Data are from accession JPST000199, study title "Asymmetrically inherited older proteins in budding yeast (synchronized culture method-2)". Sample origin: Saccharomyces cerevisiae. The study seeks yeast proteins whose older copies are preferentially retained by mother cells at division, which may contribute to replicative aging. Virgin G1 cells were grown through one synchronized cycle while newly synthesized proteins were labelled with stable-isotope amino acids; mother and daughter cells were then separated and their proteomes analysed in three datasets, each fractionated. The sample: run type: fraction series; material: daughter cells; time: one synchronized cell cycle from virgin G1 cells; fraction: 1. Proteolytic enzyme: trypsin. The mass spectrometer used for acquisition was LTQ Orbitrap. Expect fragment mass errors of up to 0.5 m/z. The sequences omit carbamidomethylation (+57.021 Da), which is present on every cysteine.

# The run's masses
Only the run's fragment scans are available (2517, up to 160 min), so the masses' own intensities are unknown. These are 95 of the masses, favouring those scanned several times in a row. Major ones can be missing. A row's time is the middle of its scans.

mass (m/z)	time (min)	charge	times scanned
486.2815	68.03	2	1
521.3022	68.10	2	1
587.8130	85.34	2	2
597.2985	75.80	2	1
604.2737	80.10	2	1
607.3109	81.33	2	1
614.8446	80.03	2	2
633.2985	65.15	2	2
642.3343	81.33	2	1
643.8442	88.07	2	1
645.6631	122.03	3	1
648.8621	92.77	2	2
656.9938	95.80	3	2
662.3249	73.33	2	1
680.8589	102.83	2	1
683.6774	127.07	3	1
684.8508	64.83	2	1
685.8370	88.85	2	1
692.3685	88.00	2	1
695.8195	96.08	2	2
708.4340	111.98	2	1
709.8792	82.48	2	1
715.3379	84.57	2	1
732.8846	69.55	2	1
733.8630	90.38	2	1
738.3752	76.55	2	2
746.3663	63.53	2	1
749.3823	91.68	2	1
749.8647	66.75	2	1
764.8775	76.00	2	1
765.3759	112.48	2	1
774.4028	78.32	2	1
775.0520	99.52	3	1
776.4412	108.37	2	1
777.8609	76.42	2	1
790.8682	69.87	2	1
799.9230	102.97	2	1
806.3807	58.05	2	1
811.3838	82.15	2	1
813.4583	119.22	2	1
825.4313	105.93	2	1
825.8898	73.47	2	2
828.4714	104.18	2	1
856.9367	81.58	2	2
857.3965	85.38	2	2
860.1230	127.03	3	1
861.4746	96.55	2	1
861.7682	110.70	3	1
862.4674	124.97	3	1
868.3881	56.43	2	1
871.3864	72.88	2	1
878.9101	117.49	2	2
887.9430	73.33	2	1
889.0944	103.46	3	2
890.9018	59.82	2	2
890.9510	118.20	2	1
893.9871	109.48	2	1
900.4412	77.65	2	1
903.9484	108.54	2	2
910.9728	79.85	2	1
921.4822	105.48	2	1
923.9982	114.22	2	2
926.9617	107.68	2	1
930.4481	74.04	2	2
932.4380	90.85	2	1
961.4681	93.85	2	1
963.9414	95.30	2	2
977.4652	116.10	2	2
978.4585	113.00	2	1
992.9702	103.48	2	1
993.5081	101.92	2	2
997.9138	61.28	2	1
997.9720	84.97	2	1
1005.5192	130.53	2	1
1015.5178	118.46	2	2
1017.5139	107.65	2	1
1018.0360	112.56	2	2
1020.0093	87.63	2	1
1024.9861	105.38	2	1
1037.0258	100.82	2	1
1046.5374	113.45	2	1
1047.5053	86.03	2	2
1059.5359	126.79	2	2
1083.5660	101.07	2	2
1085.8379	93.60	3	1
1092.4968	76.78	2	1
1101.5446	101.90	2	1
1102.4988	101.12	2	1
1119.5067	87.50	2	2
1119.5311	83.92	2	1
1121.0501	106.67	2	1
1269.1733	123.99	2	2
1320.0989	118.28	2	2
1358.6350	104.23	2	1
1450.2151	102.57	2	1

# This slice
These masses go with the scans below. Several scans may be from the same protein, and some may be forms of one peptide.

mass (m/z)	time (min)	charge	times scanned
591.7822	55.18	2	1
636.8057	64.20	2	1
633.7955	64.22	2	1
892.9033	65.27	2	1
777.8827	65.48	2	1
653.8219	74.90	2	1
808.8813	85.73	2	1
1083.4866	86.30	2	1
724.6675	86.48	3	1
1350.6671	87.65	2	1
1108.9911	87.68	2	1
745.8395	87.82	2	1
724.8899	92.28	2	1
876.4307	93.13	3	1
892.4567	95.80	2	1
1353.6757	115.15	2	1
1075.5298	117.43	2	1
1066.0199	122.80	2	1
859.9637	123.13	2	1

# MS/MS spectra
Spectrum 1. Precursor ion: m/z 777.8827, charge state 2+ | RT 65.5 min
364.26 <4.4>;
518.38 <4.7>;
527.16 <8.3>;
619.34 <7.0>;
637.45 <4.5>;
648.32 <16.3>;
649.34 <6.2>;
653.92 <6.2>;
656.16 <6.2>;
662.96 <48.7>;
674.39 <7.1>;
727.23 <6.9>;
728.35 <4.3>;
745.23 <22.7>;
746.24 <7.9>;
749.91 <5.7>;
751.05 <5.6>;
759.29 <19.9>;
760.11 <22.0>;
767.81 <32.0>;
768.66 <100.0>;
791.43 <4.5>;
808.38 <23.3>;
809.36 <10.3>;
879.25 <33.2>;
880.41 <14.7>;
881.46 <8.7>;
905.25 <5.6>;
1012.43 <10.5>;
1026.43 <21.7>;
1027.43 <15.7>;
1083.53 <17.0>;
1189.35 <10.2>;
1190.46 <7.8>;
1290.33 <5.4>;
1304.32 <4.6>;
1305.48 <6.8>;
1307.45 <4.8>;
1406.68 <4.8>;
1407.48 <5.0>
Fragment ions: y6 at 637.45 | y10 at 1083.53 | y6-H2O at 619.34 | p-H2O(2+) at 768.66
Ranked matches:
  QDEVSTEELGNVTK(+6.02) (0.40)

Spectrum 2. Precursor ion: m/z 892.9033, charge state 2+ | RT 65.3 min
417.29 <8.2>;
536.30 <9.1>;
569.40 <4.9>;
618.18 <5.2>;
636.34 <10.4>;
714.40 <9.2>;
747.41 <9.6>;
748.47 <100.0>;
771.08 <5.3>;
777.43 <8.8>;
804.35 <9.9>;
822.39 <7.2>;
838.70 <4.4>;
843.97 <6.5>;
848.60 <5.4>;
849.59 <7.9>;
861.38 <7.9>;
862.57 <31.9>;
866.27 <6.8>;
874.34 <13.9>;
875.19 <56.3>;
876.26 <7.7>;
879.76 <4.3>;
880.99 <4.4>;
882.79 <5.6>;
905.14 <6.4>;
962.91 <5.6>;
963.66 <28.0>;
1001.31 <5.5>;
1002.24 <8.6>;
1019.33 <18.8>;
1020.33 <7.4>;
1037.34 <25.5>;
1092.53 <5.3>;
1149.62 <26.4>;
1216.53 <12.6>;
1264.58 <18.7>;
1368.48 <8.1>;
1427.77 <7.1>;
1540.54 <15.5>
Fragment ions: y4 at 536.30 | y6 at 748.47 | y7 at 862.57 | y8 at 963.66 | y9 at 1092.53 | y10 at 1149.62 | y11 at 1264.58 | y12 at 1427.77 | y12(2+) at 714.40 | y13 at 1540.54 | y13(2+) at 771.08 | b5 at 636.34 | b7 at 822.39 | b9 at 1037.34 | b5-H2O at 618.18 | b7-H2O at 804.35 | b9-H2O at 1019.33
Ranked matches:
  EDIYDGETNPDLQNR(+6.02) (0.99)

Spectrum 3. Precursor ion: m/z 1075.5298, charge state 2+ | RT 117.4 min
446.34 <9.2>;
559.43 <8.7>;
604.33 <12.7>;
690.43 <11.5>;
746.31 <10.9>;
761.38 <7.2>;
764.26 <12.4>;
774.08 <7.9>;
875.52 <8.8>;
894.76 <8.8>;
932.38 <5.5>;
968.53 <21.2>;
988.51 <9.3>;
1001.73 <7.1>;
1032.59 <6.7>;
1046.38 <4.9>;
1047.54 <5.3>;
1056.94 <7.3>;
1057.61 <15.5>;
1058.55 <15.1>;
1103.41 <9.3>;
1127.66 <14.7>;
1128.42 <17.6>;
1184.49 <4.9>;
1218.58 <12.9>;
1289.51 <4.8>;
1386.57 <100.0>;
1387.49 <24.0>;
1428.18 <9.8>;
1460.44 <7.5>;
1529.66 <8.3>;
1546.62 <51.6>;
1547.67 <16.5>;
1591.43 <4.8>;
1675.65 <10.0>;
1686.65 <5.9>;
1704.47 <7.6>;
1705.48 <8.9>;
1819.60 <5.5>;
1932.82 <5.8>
Fragment ions: y4 at 446.34 | y5 at 559.43 | y6 at 690.43 | y7 at 761.38 | y8 at 875.52 | y9 at 988.51 | y10 at 1103.41 | y11 at 1218.58 | y12 at 1289.51 | y13 at 1386.57 | y14 at 1546.62 | y14(2+) at 774.08 | y15 at 1675.65 | y16(2+) at 894.76 | y17(2+) at 968.53 | b5 at 604.33 | b6 at 764.26 | b8 at 932.38 | b9 at 1047.54 | b13 at 1460.44 | b16 at 1819.60 | b17 at 1932.82 | y14-NH3 at 1529.66 | b6-H2O at 746.31 | b15-H2O at 1686.65 | y13+i at 1387.49 | y14+i at 1547.67
Ranked matches:
  LTFLECPADDLNAMIDIAK (0.99)

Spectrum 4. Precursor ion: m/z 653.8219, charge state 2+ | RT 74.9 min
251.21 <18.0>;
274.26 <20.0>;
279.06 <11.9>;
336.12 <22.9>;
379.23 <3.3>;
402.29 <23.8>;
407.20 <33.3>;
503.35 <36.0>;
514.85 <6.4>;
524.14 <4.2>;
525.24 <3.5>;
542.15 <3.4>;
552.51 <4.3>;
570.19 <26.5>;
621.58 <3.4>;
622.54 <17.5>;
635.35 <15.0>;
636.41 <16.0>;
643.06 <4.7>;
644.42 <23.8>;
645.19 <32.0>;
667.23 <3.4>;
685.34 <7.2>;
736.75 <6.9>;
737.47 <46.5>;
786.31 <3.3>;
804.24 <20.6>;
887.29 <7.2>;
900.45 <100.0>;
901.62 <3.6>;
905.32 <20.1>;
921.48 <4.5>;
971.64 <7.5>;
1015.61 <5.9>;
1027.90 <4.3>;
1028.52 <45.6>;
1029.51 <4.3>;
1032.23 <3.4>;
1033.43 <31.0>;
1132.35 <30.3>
Fragment ions: y5 at 622.54 | y6 at 737.47 | y7 at 900.45 | y8 at 971.64 | y9 at 1028.52 | y9(2+) at 514.85 | b2 at 279.06 | b3 at 336.12 | b4 at 407.20 | b5 at 570.19 | b6 at 685.34 | b6-H2O at 667.23 | a2 at 251.21 | a4 at 379.23 | a5 at 542.15 | p-H2O(2+) at 645.19 | y7+i at 901.62 | y9+i at 1029.51
Ranked matches:
  DYGAYDLTQVR(+6.02) (0.99)

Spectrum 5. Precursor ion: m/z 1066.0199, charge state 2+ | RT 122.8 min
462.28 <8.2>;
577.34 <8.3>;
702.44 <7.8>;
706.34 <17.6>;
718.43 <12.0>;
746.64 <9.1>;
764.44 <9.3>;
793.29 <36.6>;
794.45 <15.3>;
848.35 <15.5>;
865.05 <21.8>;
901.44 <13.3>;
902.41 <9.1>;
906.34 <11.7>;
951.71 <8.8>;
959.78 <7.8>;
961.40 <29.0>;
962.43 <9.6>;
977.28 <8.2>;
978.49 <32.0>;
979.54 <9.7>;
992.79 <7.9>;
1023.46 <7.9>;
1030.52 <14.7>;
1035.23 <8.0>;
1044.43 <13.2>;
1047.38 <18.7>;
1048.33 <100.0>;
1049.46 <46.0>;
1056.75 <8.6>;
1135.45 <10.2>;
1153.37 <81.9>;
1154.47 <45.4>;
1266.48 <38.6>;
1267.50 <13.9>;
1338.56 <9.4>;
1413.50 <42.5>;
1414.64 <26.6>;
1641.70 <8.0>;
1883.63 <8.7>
Fragment ions: y4 at 462.28 | y6 at 706.34 | y7 at 793.29 | y8 at 906.34 | y10 at 1153.37 | y11 at 1266.48 | y12 at 1413.50 | b6 at 718.43 | b8 at 978.49 | b11 at 1338.56 | b16 at 1883.63 | y10-H2O at 1135.45 | b7-NH3 at 848.35 | b8-NH3 at 961.40 | b9-H2O at 1047.38 | a14 at 1641.70 | y9-H2O or b9-NH3 at 1048.33 | p-H2O(2+) at 1056.75 | y7+i at 794.45 | b8-NH3+i at 962.43 | b8+i at 979.54 | y10+i at 1154.47 | y11+i at 1267.50 | y12+i at 1414.64
Ranked matches:
  VDYLNLFISCLSEDDVTK (0.99)

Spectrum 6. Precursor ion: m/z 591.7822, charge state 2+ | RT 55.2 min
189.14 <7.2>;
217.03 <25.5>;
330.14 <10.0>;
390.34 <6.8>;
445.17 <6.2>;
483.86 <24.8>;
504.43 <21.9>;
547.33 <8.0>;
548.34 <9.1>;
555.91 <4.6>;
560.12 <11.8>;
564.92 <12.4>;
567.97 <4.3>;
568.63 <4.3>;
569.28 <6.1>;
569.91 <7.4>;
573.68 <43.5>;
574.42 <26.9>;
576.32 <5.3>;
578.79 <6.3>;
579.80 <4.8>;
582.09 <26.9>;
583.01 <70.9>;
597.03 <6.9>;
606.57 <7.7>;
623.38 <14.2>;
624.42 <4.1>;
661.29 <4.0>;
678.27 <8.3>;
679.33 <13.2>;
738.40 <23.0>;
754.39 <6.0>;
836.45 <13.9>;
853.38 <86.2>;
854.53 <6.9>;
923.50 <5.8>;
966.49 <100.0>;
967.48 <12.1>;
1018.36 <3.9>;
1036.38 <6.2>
Fragment ions: y5 at 623.38 | y6 at 738.40 | y7 at 853.38 | y8 at 966.49 | y8(2+) at 483.86 | y9(2+) at 548.34 | b2 at 217.03 | b3 at 330.14 | b4 at 445.17 | b5 at 560.12 | y7-NH3 at 836.45 | a2 at 189.14 | p-H2O(2+) at 583.01 | y5+i at 624.42 | y7+i at 854.53 | y8+i at 967.48
Ranked matches:
  SEIDDLNNEK(+6.02) (0.99)

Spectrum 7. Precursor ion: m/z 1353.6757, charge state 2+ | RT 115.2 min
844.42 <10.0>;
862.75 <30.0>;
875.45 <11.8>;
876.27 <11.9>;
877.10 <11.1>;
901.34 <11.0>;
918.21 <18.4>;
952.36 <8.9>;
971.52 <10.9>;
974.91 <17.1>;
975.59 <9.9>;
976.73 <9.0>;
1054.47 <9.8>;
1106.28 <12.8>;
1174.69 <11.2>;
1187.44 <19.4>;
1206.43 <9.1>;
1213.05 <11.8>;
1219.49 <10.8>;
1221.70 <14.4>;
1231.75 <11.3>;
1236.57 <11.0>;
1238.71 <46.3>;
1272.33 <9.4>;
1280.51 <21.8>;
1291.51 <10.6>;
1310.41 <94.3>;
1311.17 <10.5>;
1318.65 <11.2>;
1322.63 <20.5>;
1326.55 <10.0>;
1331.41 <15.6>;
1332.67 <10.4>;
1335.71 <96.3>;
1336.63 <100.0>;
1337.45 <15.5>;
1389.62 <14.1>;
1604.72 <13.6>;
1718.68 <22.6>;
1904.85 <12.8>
Fragment ions: y8 at 971.52 | y10 at 1187.44 | y12 at 1389.62 | y14 at 1604.72 | y16 at 1904.85 | y21(2+) at 1231.75 | y15 or b15-NH3 at 1718.68
Ranked matches:
  DEIETLTWNTNTTTDEQLLELVK (0.90)

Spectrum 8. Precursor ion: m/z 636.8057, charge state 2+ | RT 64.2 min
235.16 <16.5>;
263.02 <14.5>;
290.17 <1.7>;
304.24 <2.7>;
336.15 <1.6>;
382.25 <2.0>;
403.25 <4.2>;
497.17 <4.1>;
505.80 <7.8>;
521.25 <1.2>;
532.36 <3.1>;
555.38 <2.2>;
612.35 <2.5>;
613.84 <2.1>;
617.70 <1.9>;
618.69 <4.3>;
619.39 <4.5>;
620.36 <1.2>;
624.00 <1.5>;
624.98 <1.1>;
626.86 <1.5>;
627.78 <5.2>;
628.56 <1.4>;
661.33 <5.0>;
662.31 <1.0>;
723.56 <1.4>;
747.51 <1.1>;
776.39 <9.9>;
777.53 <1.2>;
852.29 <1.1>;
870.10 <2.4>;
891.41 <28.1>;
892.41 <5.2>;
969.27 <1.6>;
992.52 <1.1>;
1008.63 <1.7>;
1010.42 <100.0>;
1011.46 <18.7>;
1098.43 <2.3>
Fragment ions: nothing assigned
Ranked matches: unassigned

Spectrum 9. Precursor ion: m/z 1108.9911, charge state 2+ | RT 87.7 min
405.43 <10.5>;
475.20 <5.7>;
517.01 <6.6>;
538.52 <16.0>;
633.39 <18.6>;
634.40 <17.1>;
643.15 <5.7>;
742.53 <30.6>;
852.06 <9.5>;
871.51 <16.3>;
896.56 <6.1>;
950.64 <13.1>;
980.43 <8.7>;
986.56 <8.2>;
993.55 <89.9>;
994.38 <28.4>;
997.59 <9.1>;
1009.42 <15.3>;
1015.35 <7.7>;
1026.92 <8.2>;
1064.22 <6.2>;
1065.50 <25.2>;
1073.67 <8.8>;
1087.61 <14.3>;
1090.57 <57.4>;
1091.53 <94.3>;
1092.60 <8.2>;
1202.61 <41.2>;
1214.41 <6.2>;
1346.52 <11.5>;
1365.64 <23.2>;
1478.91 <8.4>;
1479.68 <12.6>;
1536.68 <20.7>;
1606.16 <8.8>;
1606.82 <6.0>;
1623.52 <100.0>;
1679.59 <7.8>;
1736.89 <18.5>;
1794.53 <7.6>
Fragment ions: y4 at 538.52 | y6 at 742.53 | y7 at 871.51 | y8 at 986.56 | y9 at 1087.61 | y10 at 1202.61 | y11 at 1365.64 | y12 at 1479.68 | y13 at 1536.68 | y14 at 1623.52 | y15 at 1736.89 | y16(2+) at 950.64 | b9 at 1015.35 | b12 at 1346.52 | b15 at 1679.59 | b16 at 1794.53 | y3-H2O at 405.43 | y14-NH3 at 1606.82 | b9-H2O at 997.59 | b11-NH3 at 1214.41
Ranked matches:
  MVSYISGNYDTDEGFDELR(+6.02) (0.99)

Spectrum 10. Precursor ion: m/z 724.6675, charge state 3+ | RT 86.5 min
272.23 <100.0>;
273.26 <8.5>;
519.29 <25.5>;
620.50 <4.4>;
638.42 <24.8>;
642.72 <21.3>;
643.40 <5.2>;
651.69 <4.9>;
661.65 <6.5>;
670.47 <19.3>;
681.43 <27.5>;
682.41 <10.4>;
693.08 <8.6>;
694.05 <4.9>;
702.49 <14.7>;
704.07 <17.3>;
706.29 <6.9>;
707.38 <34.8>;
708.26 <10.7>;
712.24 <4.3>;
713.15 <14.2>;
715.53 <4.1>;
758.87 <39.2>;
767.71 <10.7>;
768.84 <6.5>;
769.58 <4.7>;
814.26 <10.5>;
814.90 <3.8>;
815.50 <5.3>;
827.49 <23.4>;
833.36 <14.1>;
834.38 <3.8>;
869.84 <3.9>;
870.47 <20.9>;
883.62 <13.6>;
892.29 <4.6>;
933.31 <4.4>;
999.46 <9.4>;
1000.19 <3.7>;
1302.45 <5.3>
Fragment ions: y5 at 638.42 | y6 at 769.58 | y7 at 870.47 | y12(2+) at 670.47 | y16(2+) at 892.29 | b8 at 833.36 | b13 at 1302.45 | b13(2+) at 651.69 | b14(2+) at 702.49 | b15(2+) at 767.71 | y5-H2O at 620.50 | y16-H2O(2+) at 883.62 | b3-H2O at 272.23 | b13-H2O(2+) at 642.72 | b15-H2O(2+) at 758.87 | b8+i at 834.38
Ranked matches:
  TGMVSDIEPDGTVTMLDDNR(+6.02) (0.90)

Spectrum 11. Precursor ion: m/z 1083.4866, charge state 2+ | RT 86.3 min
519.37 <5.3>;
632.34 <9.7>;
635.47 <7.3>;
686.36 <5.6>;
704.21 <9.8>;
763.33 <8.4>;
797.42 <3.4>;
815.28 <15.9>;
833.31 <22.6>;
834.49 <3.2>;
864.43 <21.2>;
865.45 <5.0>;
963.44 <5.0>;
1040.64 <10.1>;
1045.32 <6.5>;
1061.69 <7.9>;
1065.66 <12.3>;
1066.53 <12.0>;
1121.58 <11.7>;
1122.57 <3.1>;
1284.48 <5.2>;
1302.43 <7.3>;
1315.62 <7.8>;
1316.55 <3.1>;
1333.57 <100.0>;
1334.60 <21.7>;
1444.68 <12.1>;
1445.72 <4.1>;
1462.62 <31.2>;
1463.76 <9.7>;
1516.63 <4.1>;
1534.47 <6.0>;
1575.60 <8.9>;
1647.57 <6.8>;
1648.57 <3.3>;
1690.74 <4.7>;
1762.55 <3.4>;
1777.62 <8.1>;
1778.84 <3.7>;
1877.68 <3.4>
Compared with scan 10, this peptide measures about 6.02 Da lighter. Recurring here: that scan's b8 and b13. Shifted by that mass: scan 10's y5 to 632.34, y6 to 763.33, y7 to 864.43.
Fragment ions: y4 at 519.37 | y5 at 632.34 | y6 at 763.33 | y7 at 864.43 | y8 at 963.44 | y10 at 1121.58 | y12 at 1333.57 | y13 at 1462.62 | y14 at 1575.60 | y15 at 1690.74 | y16 at 1777.62 | b7 at 704.21 | b8 at 833.31 | b10 at 1045.32 | b13 at 1302.43 | b15 at 1534.47 | b16 at 1647.57 | b17 at 1762.55 | b18 at 1877.68 | y12-H2O at 1315.62 | y13-H2O at 1444.68 | b7-H2O at 686.36 | b8-H2O at 815.28 | b13-H2O at 1284.48 | b15-H2O at 1516.63 | b8+i at 834.49 | y7+i at 865.45 | y10+i at 1122.57 | y12+i at 1334.60 | y13-H2O+i at 1445.72 | y13+i at 1463.76 | b16+i at 1648.57
Ranked matches:
  TGMVSDIEPDGTVTMLDDNR (0.99)

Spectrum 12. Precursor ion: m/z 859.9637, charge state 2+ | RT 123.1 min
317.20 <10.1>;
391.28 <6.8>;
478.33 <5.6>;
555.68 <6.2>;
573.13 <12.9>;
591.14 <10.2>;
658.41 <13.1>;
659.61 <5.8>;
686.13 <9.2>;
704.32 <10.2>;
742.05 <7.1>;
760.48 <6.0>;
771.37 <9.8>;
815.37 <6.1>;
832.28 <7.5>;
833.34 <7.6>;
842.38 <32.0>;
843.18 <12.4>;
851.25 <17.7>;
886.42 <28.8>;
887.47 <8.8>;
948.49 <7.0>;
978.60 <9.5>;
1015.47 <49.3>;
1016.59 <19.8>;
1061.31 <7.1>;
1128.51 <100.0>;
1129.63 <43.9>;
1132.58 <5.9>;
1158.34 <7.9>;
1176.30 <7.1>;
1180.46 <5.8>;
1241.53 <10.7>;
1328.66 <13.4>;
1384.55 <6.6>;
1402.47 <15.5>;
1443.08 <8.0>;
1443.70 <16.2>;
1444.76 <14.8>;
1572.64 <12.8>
Fragment ions: y3 at 317.20 | y6 at 658.41 | y7 at 771.37 | y8 at 886.42 | y9 at 1015.47 | y10 at 1128.51 | y11 at 1241.53 | y12 at 1328.66 | y13 at 1443.70 | b5 at 591.14 | b6 at 704.32 | b7 at 833.34 | b8 at 948.49 | b9 at 1061.31 | b10 at 1176.30 | b12 at 1402.47 | b14 at 1572.64 | y10-H2O(2+) at 555.68 | b5-H2O at 573.13 | b6-H2O at 686.13 | b7-H2O at 815.37 | b10-H2O at 1158.34 | b12-H2O at 1384.55 | y8+i at 887.47 | y9+i at 1016.59 | y10+i at 1129.63 | y13+i at 1444.76
Ranked matches:
  FQDSILEDLDLLGIK (0.99)

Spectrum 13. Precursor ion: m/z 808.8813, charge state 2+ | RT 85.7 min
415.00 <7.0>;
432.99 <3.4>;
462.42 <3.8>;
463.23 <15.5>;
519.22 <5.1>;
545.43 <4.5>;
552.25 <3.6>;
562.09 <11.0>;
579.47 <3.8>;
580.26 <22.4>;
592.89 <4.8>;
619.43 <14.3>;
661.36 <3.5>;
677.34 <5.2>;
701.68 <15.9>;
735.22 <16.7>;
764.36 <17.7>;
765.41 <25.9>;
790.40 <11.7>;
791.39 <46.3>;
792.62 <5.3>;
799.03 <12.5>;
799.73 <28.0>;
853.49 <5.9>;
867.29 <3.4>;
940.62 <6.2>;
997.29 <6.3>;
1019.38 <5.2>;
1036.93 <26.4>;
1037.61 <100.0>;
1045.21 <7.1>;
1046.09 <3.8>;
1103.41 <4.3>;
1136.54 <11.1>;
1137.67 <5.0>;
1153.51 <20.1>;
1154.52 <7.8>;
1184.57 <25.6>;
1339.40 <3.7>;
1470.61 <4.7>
Fragment ions: y9 at 940.62 | y10 at 1037.61 | y10(2+) at 519.22 | y11 at 1184.57 | y11(2+) at 592.89 | y13(2+) at 701.68 | b5 at 580.26 | b6 at 677.34 | p-H2O(2+) at 799.73
Ranked matches:
  DVSMFPGLSNDSDVK(+6.02) (0.85)

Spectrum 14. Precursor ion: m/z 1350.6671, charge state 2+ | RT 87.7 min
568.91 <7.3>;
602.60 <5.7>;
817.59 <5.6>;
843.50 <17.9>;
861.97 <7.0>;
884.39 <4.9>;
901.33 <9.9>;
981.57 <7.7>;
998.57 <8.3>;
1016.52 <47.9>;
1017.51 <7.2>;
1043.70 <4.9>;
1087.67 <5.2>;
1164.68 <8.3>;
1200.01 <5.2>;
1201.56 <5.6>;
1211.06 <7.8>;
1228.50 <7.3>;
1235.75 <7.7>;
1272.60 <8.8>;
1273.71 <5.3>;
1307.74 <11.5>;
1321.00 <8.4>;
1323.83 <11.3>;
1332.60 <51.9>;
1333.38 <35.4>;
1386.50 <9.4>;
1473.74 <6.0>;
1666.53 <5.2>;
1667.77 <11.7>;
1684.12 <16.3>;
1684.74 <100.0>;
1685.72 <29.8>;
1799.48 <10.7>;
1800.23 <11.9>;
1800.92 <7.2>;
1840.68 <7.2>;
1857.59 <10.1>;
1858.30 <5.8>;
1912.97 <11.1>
Fragment ions: y7 at 843.50 | y9 at 1043.70 | y11 at 1272.60 | y12 at 1386.50 | y13 at 1473.74 | y15 at 1684.74 | y17 at 1912.97 | b9 at 901.33 | b10 at 1016.52 | b18 at 1857.59 | y15-NH3 at 1667.77 | b9-NH3 at 884.39 | b10-H2O at 998.57 | b18-NH3 at 1840.68 | b10+i at 1017.51 | y11+i at 1273.71 | y15+i at 1685.72
Ranked matches:
  TGVTNISDLDPNSNNDTVQIQEVVK (0.90)

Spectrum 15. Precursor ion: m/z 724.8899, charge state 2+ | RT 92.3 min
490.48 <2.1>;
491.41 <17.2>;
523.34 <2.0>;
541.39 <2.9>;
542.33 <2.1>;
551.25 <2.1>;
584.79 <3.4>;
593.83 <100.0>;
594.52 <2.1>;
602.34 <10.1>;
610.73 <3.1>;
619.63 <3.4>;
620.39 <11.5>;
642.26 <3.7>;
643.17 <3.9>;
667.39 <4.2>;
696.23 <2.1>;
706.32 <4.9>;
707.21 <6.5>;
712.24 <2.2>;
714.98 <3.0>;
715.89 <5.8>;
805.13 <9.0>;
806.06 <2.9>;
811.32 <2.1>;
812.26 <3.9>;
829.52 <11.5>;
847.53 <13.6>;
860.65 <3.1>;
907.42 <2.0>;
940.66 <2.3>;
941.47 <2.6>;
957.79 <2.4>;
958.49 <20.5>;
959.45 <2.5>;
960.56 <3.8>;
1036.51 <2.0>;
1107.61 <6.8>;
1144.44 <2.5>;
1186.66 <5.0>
Fragment ions: y4 at 491.41 | y5 at 620.39 | y7 at 847.53 | y8 at 960.56 | y10 at 1186.66 | y10(2+) at 593.83 | y11(2+) at 667.39 | b5 at 602.34 | b8 at 958.49 | b8-NH3 at 941.47 | b7 or y7-H2O at 829.52 | p-H2O(2+) at 715.89 | b8+i at 959.45
Ranked matches:
  DFPEINIEPQLK(+6.02) (0.99)

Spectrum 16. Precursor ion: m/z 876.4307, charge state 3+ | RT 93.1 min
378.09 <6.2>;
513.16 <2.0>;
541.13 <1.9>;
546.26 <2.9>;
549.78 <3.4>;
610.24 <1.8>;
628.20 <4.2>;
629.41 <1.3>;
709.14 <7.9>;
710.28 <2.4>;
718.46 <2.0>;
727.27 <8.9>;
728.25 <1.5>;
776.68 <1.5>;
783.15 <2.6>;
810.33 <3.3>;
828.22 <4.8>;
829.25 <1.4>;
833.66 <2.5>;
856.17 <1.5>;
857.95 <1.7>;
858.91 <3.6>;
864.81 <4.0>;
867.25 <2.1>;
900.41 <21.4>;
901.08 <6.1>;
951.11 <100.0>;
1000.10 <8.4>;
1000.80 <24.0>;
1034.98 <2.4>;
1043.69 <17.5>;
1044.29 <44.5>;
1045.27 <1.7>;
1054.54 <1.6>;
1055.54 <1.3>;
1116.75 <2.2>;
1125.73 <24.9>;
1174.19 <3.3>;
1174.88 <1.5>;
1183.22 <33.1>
Fragment ions: y16(2+) at 900.41 | y17(2+) at 951.11 | y18(2+) at 1000.80 | y19(2+) at 1044.29 | y20(2+) at 1125.73 | y21(2+) at 1183.22 | b3 at 378.09 | b4 at 541.13 | b5 at 628.20 | b6 at 727.27 | b7 at 828.22 | b18(2+) at 1000.10 | y19-H2O(2+) at 1034.98 | y21-H2O(2+) at 1174.19 | b7-H2O at 810.33 | a4 at 513.16 | b6+i at 728.25 | b7+i at 829.25
Ranked matches:
  DFDYSVTPEEGALVPEK(+6.02)DDTFLK(+6.02) (0.90)

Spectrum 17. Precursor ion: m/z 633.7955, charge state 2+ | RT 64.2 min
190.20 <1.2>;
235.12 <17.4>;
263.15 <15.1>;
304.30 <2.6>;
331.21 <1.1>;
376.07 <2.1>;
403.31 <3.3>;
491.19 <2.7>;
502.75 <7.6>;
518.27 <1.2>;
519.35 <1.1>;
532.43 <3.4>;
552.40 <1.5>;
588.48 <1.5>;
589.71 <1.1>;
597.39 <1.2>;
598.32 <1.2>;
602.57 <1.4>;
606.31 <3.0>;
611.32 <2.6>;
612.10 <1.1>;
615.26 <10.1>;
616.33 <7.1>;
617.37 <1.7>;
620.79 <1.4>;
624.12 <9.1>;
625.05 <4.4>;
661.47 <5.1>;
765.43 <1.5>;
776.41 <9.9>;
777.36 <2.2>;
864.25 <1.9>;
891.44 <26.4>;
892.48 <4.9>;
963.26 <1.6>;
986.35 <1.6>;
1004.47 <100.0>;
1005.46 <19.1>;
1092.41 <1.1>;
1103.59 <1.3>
Fragment ions: y2 at 304.30 | y3 at 403.31 | y4 at 532.43 | y5 at 661.47 | y6 at 776.41 | y7 at 891.44 | y8 at 1004.47 | y8(2+) at 502.75 | b2 at 263.15 | b3 at 376.07 | b4 at 491.19 | b5 at 606.31 | a2 at 235.12 | y6+i at 777.36 | y7+i at 892.48 | y8+i at 1005.46
Ranked matches:
  YVLDDEEVER (0.99)

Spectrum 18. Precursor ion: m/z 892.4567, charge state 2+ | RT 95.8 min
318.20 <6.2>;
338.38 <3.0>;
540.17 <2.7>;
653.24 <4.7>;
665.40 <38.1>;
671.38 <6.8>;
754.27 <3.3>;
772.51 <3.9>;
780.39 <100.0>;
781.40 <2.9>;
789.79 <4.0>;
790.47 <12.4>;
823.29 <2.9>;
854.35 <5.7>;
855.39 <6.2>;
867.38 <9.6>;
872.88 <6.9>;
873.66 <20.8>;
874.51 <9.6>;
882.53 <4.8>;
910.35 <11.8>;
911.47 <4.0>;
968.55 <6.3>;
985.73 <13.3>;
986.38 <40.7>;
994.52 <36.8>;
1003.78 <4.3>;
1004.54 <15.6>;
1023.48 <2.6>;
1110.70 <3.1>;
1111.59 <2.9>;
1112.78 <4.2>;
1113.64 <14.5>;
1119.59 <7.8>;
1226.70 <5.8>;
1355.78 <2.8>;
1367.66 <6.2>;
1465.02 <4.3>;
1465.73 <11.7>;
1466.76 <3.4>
Fragment ions: y10 at 1226.70 | y11 at 1355.78 | y7-NH3 at 882.53 | y13-H2O(2+) at 790.47 | b5-H2O at 540.17 | b8-H2O at 867.38 | y9 or b10 at 1113.64
Ranked matches:
  EGEIEILTIDPTEYR(+6.02) (0.55)

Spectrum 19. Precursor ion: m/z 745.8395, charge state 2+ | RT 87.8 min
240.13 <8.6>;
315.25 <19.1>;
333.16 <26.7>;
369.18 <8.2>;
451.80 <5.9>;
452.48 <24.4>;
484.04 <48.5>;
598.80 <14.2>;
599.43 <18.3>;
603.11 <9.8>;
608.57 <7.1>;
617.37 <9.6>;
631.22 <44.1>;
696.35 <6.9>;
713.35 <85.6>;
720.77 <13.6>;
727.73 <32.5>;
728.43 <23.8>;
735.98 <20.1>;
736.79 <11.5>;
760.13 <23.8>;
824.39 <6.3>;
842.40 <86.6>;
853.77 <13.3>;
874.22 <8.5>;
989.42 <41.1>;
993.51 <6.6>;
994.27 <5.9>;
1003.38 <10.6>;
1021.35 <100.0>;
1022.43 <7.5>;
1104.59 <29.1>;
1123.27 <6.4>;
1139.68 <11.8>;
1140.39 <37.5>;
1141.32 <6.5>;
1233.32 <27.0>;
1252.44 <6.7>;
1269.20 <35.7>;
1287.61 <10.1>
Fragment ions: y4 at 452.48 | y5 at 599.43 | y6 at 713.35 | y7 at 842.40 | y8 at 989.42 | y9 at 1104.59 | y10 at 1233.32 | y10(2+) at 617.37 | y6-NH3 at 696.35 | y7-H2O at 824.39 | b2-H2O at 240.13 | b3-H2O at 369.18 | b4-H2O at 484.04 | b5-H2O at 631.22 | b6-H2O at 760.13 | b7-H2O at 874.22 | b8-H2O at 1021.35
Ranked matches:
  EQEDFENFLEGK(+6.02) (0.99)

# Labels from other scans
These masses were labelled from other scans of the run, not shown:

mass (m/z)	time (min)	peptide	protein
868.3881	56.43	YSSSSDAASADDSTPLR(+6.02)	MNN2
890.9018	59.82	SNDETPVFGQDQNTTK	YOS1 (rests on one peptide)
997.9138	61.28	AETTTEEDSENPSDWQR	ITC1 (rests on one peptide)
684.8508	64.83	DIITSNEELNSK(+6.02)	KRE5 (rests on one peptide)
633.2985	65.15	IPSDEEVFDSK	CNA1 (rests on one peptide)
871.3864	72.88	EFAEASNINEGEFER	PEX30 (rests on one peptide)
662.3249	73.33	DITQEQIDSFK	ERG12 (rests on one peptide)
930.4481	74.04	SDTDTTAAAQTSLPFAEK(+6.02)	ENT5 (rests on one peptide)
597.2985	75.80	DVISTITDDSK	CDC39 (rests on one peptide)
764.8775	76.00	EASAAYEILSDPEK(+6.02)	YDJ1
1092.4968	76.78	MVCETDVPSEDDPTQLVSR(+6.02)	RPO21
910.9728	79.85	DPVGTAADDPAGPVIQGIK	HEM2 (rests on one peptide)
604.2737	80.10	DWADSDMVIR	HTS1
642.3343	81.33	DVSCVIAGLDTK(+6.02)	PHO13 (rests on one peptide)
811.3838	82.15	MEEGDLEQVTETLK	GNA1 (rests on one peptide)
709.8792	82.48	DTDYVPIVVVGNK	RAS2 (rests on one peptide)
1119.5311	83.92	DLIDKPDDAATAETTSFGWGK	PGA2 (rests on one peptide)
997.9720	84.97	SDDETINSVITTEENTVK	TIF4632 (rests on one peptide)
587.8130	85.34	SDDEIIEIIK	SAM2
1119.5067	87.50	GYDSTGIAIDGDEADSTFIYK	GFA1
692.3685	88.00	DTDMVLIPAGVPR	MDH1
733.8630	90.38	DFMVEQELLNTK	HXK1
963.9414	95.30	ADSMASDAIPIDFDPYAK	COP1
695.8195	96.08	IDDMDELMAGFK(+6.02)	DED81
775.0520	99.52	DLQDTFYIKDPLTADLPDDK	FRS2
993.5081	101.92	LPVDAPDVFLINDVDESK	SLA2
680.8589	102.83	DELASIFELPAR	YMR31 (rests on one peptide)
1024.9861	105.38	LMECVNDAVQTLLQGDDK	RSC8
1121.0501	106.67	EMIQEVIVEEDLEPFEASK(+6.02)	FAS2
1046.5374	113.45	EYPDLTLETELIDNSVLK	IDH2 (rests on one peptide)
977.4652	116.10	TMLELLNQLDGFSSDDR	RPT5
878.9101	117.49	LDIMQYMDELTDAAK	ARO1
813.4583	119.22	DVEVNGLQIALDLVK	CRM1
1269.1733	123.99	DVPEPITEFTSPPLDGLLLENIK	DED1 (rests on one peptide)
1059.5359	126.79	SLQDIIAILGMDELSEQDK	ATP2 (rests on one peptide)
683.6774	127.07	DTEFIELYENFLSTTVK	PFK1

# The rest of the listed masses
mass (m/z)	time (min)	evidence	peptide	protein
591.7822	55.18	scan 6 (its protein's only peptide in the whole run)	SEIDDLNNEK(+6.02)	YGR130C (rests on one peptide)
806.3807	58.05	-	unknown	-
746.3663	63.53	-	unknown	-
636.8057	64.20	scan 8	unknown	-
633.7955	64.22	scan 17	YVLDDEEVER	PWP1
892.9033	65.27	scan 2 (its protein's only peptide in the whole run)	EDIYDGETNPDLQNR(+6.02)	AIM9 (rests on one peptide)
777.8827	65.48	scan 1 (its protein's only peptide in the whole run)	QDEVSTEELGNVTK(+6.02) (only a guess)	BRE5, if the peptide is right (rests on one peptide)
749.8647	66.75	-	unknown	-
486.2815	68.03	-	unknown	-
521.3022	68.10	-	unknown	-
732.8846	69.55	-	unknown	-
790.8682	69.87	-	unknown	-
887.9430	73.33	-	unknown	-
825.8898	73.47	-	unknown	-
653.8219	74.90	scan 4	DYGAYDLTQVR(+6.02)	ABP140
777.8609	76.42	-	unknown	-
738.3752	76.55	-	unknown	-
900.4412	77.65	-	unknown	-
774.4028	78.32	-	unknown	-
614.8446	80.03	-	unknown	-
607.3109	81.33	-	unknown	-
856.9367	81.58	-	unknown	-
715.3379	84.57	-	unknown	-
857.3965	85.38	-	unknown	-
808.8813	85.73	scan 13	DVSMFPGLSNDSDVK(+6.02)	PWP1
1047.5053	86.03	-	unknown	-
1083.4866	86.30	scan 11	TGMVSDIEPDGTVTMLDDNR	UBA1
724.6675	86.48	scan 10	TGMVSDIEPDGTVTMLDDNR(+6.02)	UBA1
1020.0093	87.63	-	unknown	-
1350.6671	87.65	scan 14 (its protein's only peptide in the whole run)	TGVTNISDLDPNSNNDTVQIQEVVK	SLY1 (rests on one peptide)
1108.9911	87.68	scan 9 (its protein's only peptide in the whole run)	MVSYISGNYDTDEGFDELR(+6.02)	ZWF1 (rests on one peptide)
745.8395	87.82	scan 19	EQEDFENFLEGK(+6.02)	MRP8
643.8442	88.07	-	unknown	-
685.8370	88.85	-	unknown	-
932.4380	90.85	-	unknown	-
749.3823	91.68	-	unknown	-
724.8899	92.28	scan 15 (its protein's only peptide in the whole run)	DFPEINIEPQLK(+6.02)	CIR1 (rests on one peptide)
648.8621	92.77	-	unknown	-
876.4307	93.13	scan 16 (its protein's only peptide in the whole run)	DFDYSVTPEEGALVPEK(+6.02)DDTFLK(+6.02)	KES1 (rests on one peptide)
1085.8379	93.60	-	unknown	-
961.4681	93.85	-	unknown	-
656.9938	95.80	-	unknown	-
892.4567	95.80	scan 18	EGEIEILTIDPTEYR(+6.02) (uncertain)	COP1, if the peptide is right
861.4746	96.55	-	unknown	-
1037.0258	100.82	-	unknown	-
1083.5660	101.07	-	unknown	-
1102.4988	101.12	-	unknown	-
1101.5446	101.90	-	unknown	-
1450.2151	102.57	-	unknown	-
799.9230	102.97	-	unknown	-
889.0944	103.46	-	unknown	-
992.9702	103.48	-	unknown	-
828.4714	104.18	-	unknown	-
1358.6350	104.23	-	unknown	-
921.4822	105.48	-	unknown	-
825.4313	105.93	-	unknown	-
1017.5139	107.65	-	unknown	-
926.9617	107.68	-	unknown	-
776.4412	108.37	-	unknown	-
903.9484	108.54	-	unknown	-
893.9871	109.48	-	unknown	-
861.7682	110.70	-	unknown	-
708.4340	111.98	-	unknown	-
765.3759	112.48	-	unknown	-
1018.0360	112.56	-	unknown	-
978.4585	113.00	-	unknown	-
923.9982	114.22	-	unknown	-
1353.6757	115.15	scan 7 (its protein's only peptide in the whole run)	DEIETLTWNTNTTTDEQLLELVK	ETR1 (rests on one peptide)
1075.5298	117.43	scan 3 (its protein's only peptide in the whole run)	LTFLECPADDLNAMIDIAK	BMS1 (rests on one peptide)
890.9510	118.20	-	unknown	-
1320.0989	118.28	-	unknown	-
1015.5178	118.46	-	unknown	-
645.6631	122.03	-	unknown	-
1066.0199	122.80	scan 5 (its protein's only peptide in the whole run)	VDYLNLFISCLSEDDVTK	IKI3 (rests on one peptide)
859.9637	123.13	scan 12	FQDSILEDLDLLGIK	GUS1
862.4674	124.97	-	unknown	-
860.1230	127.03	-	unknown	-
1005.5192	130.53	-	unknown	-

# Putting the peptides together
- Scans 13 and 17: 2 peptides of Periodic tryptophan protein 1 (PWP1, P21304). These scans cover residues 20-29 and 97-111 of its 576 residues.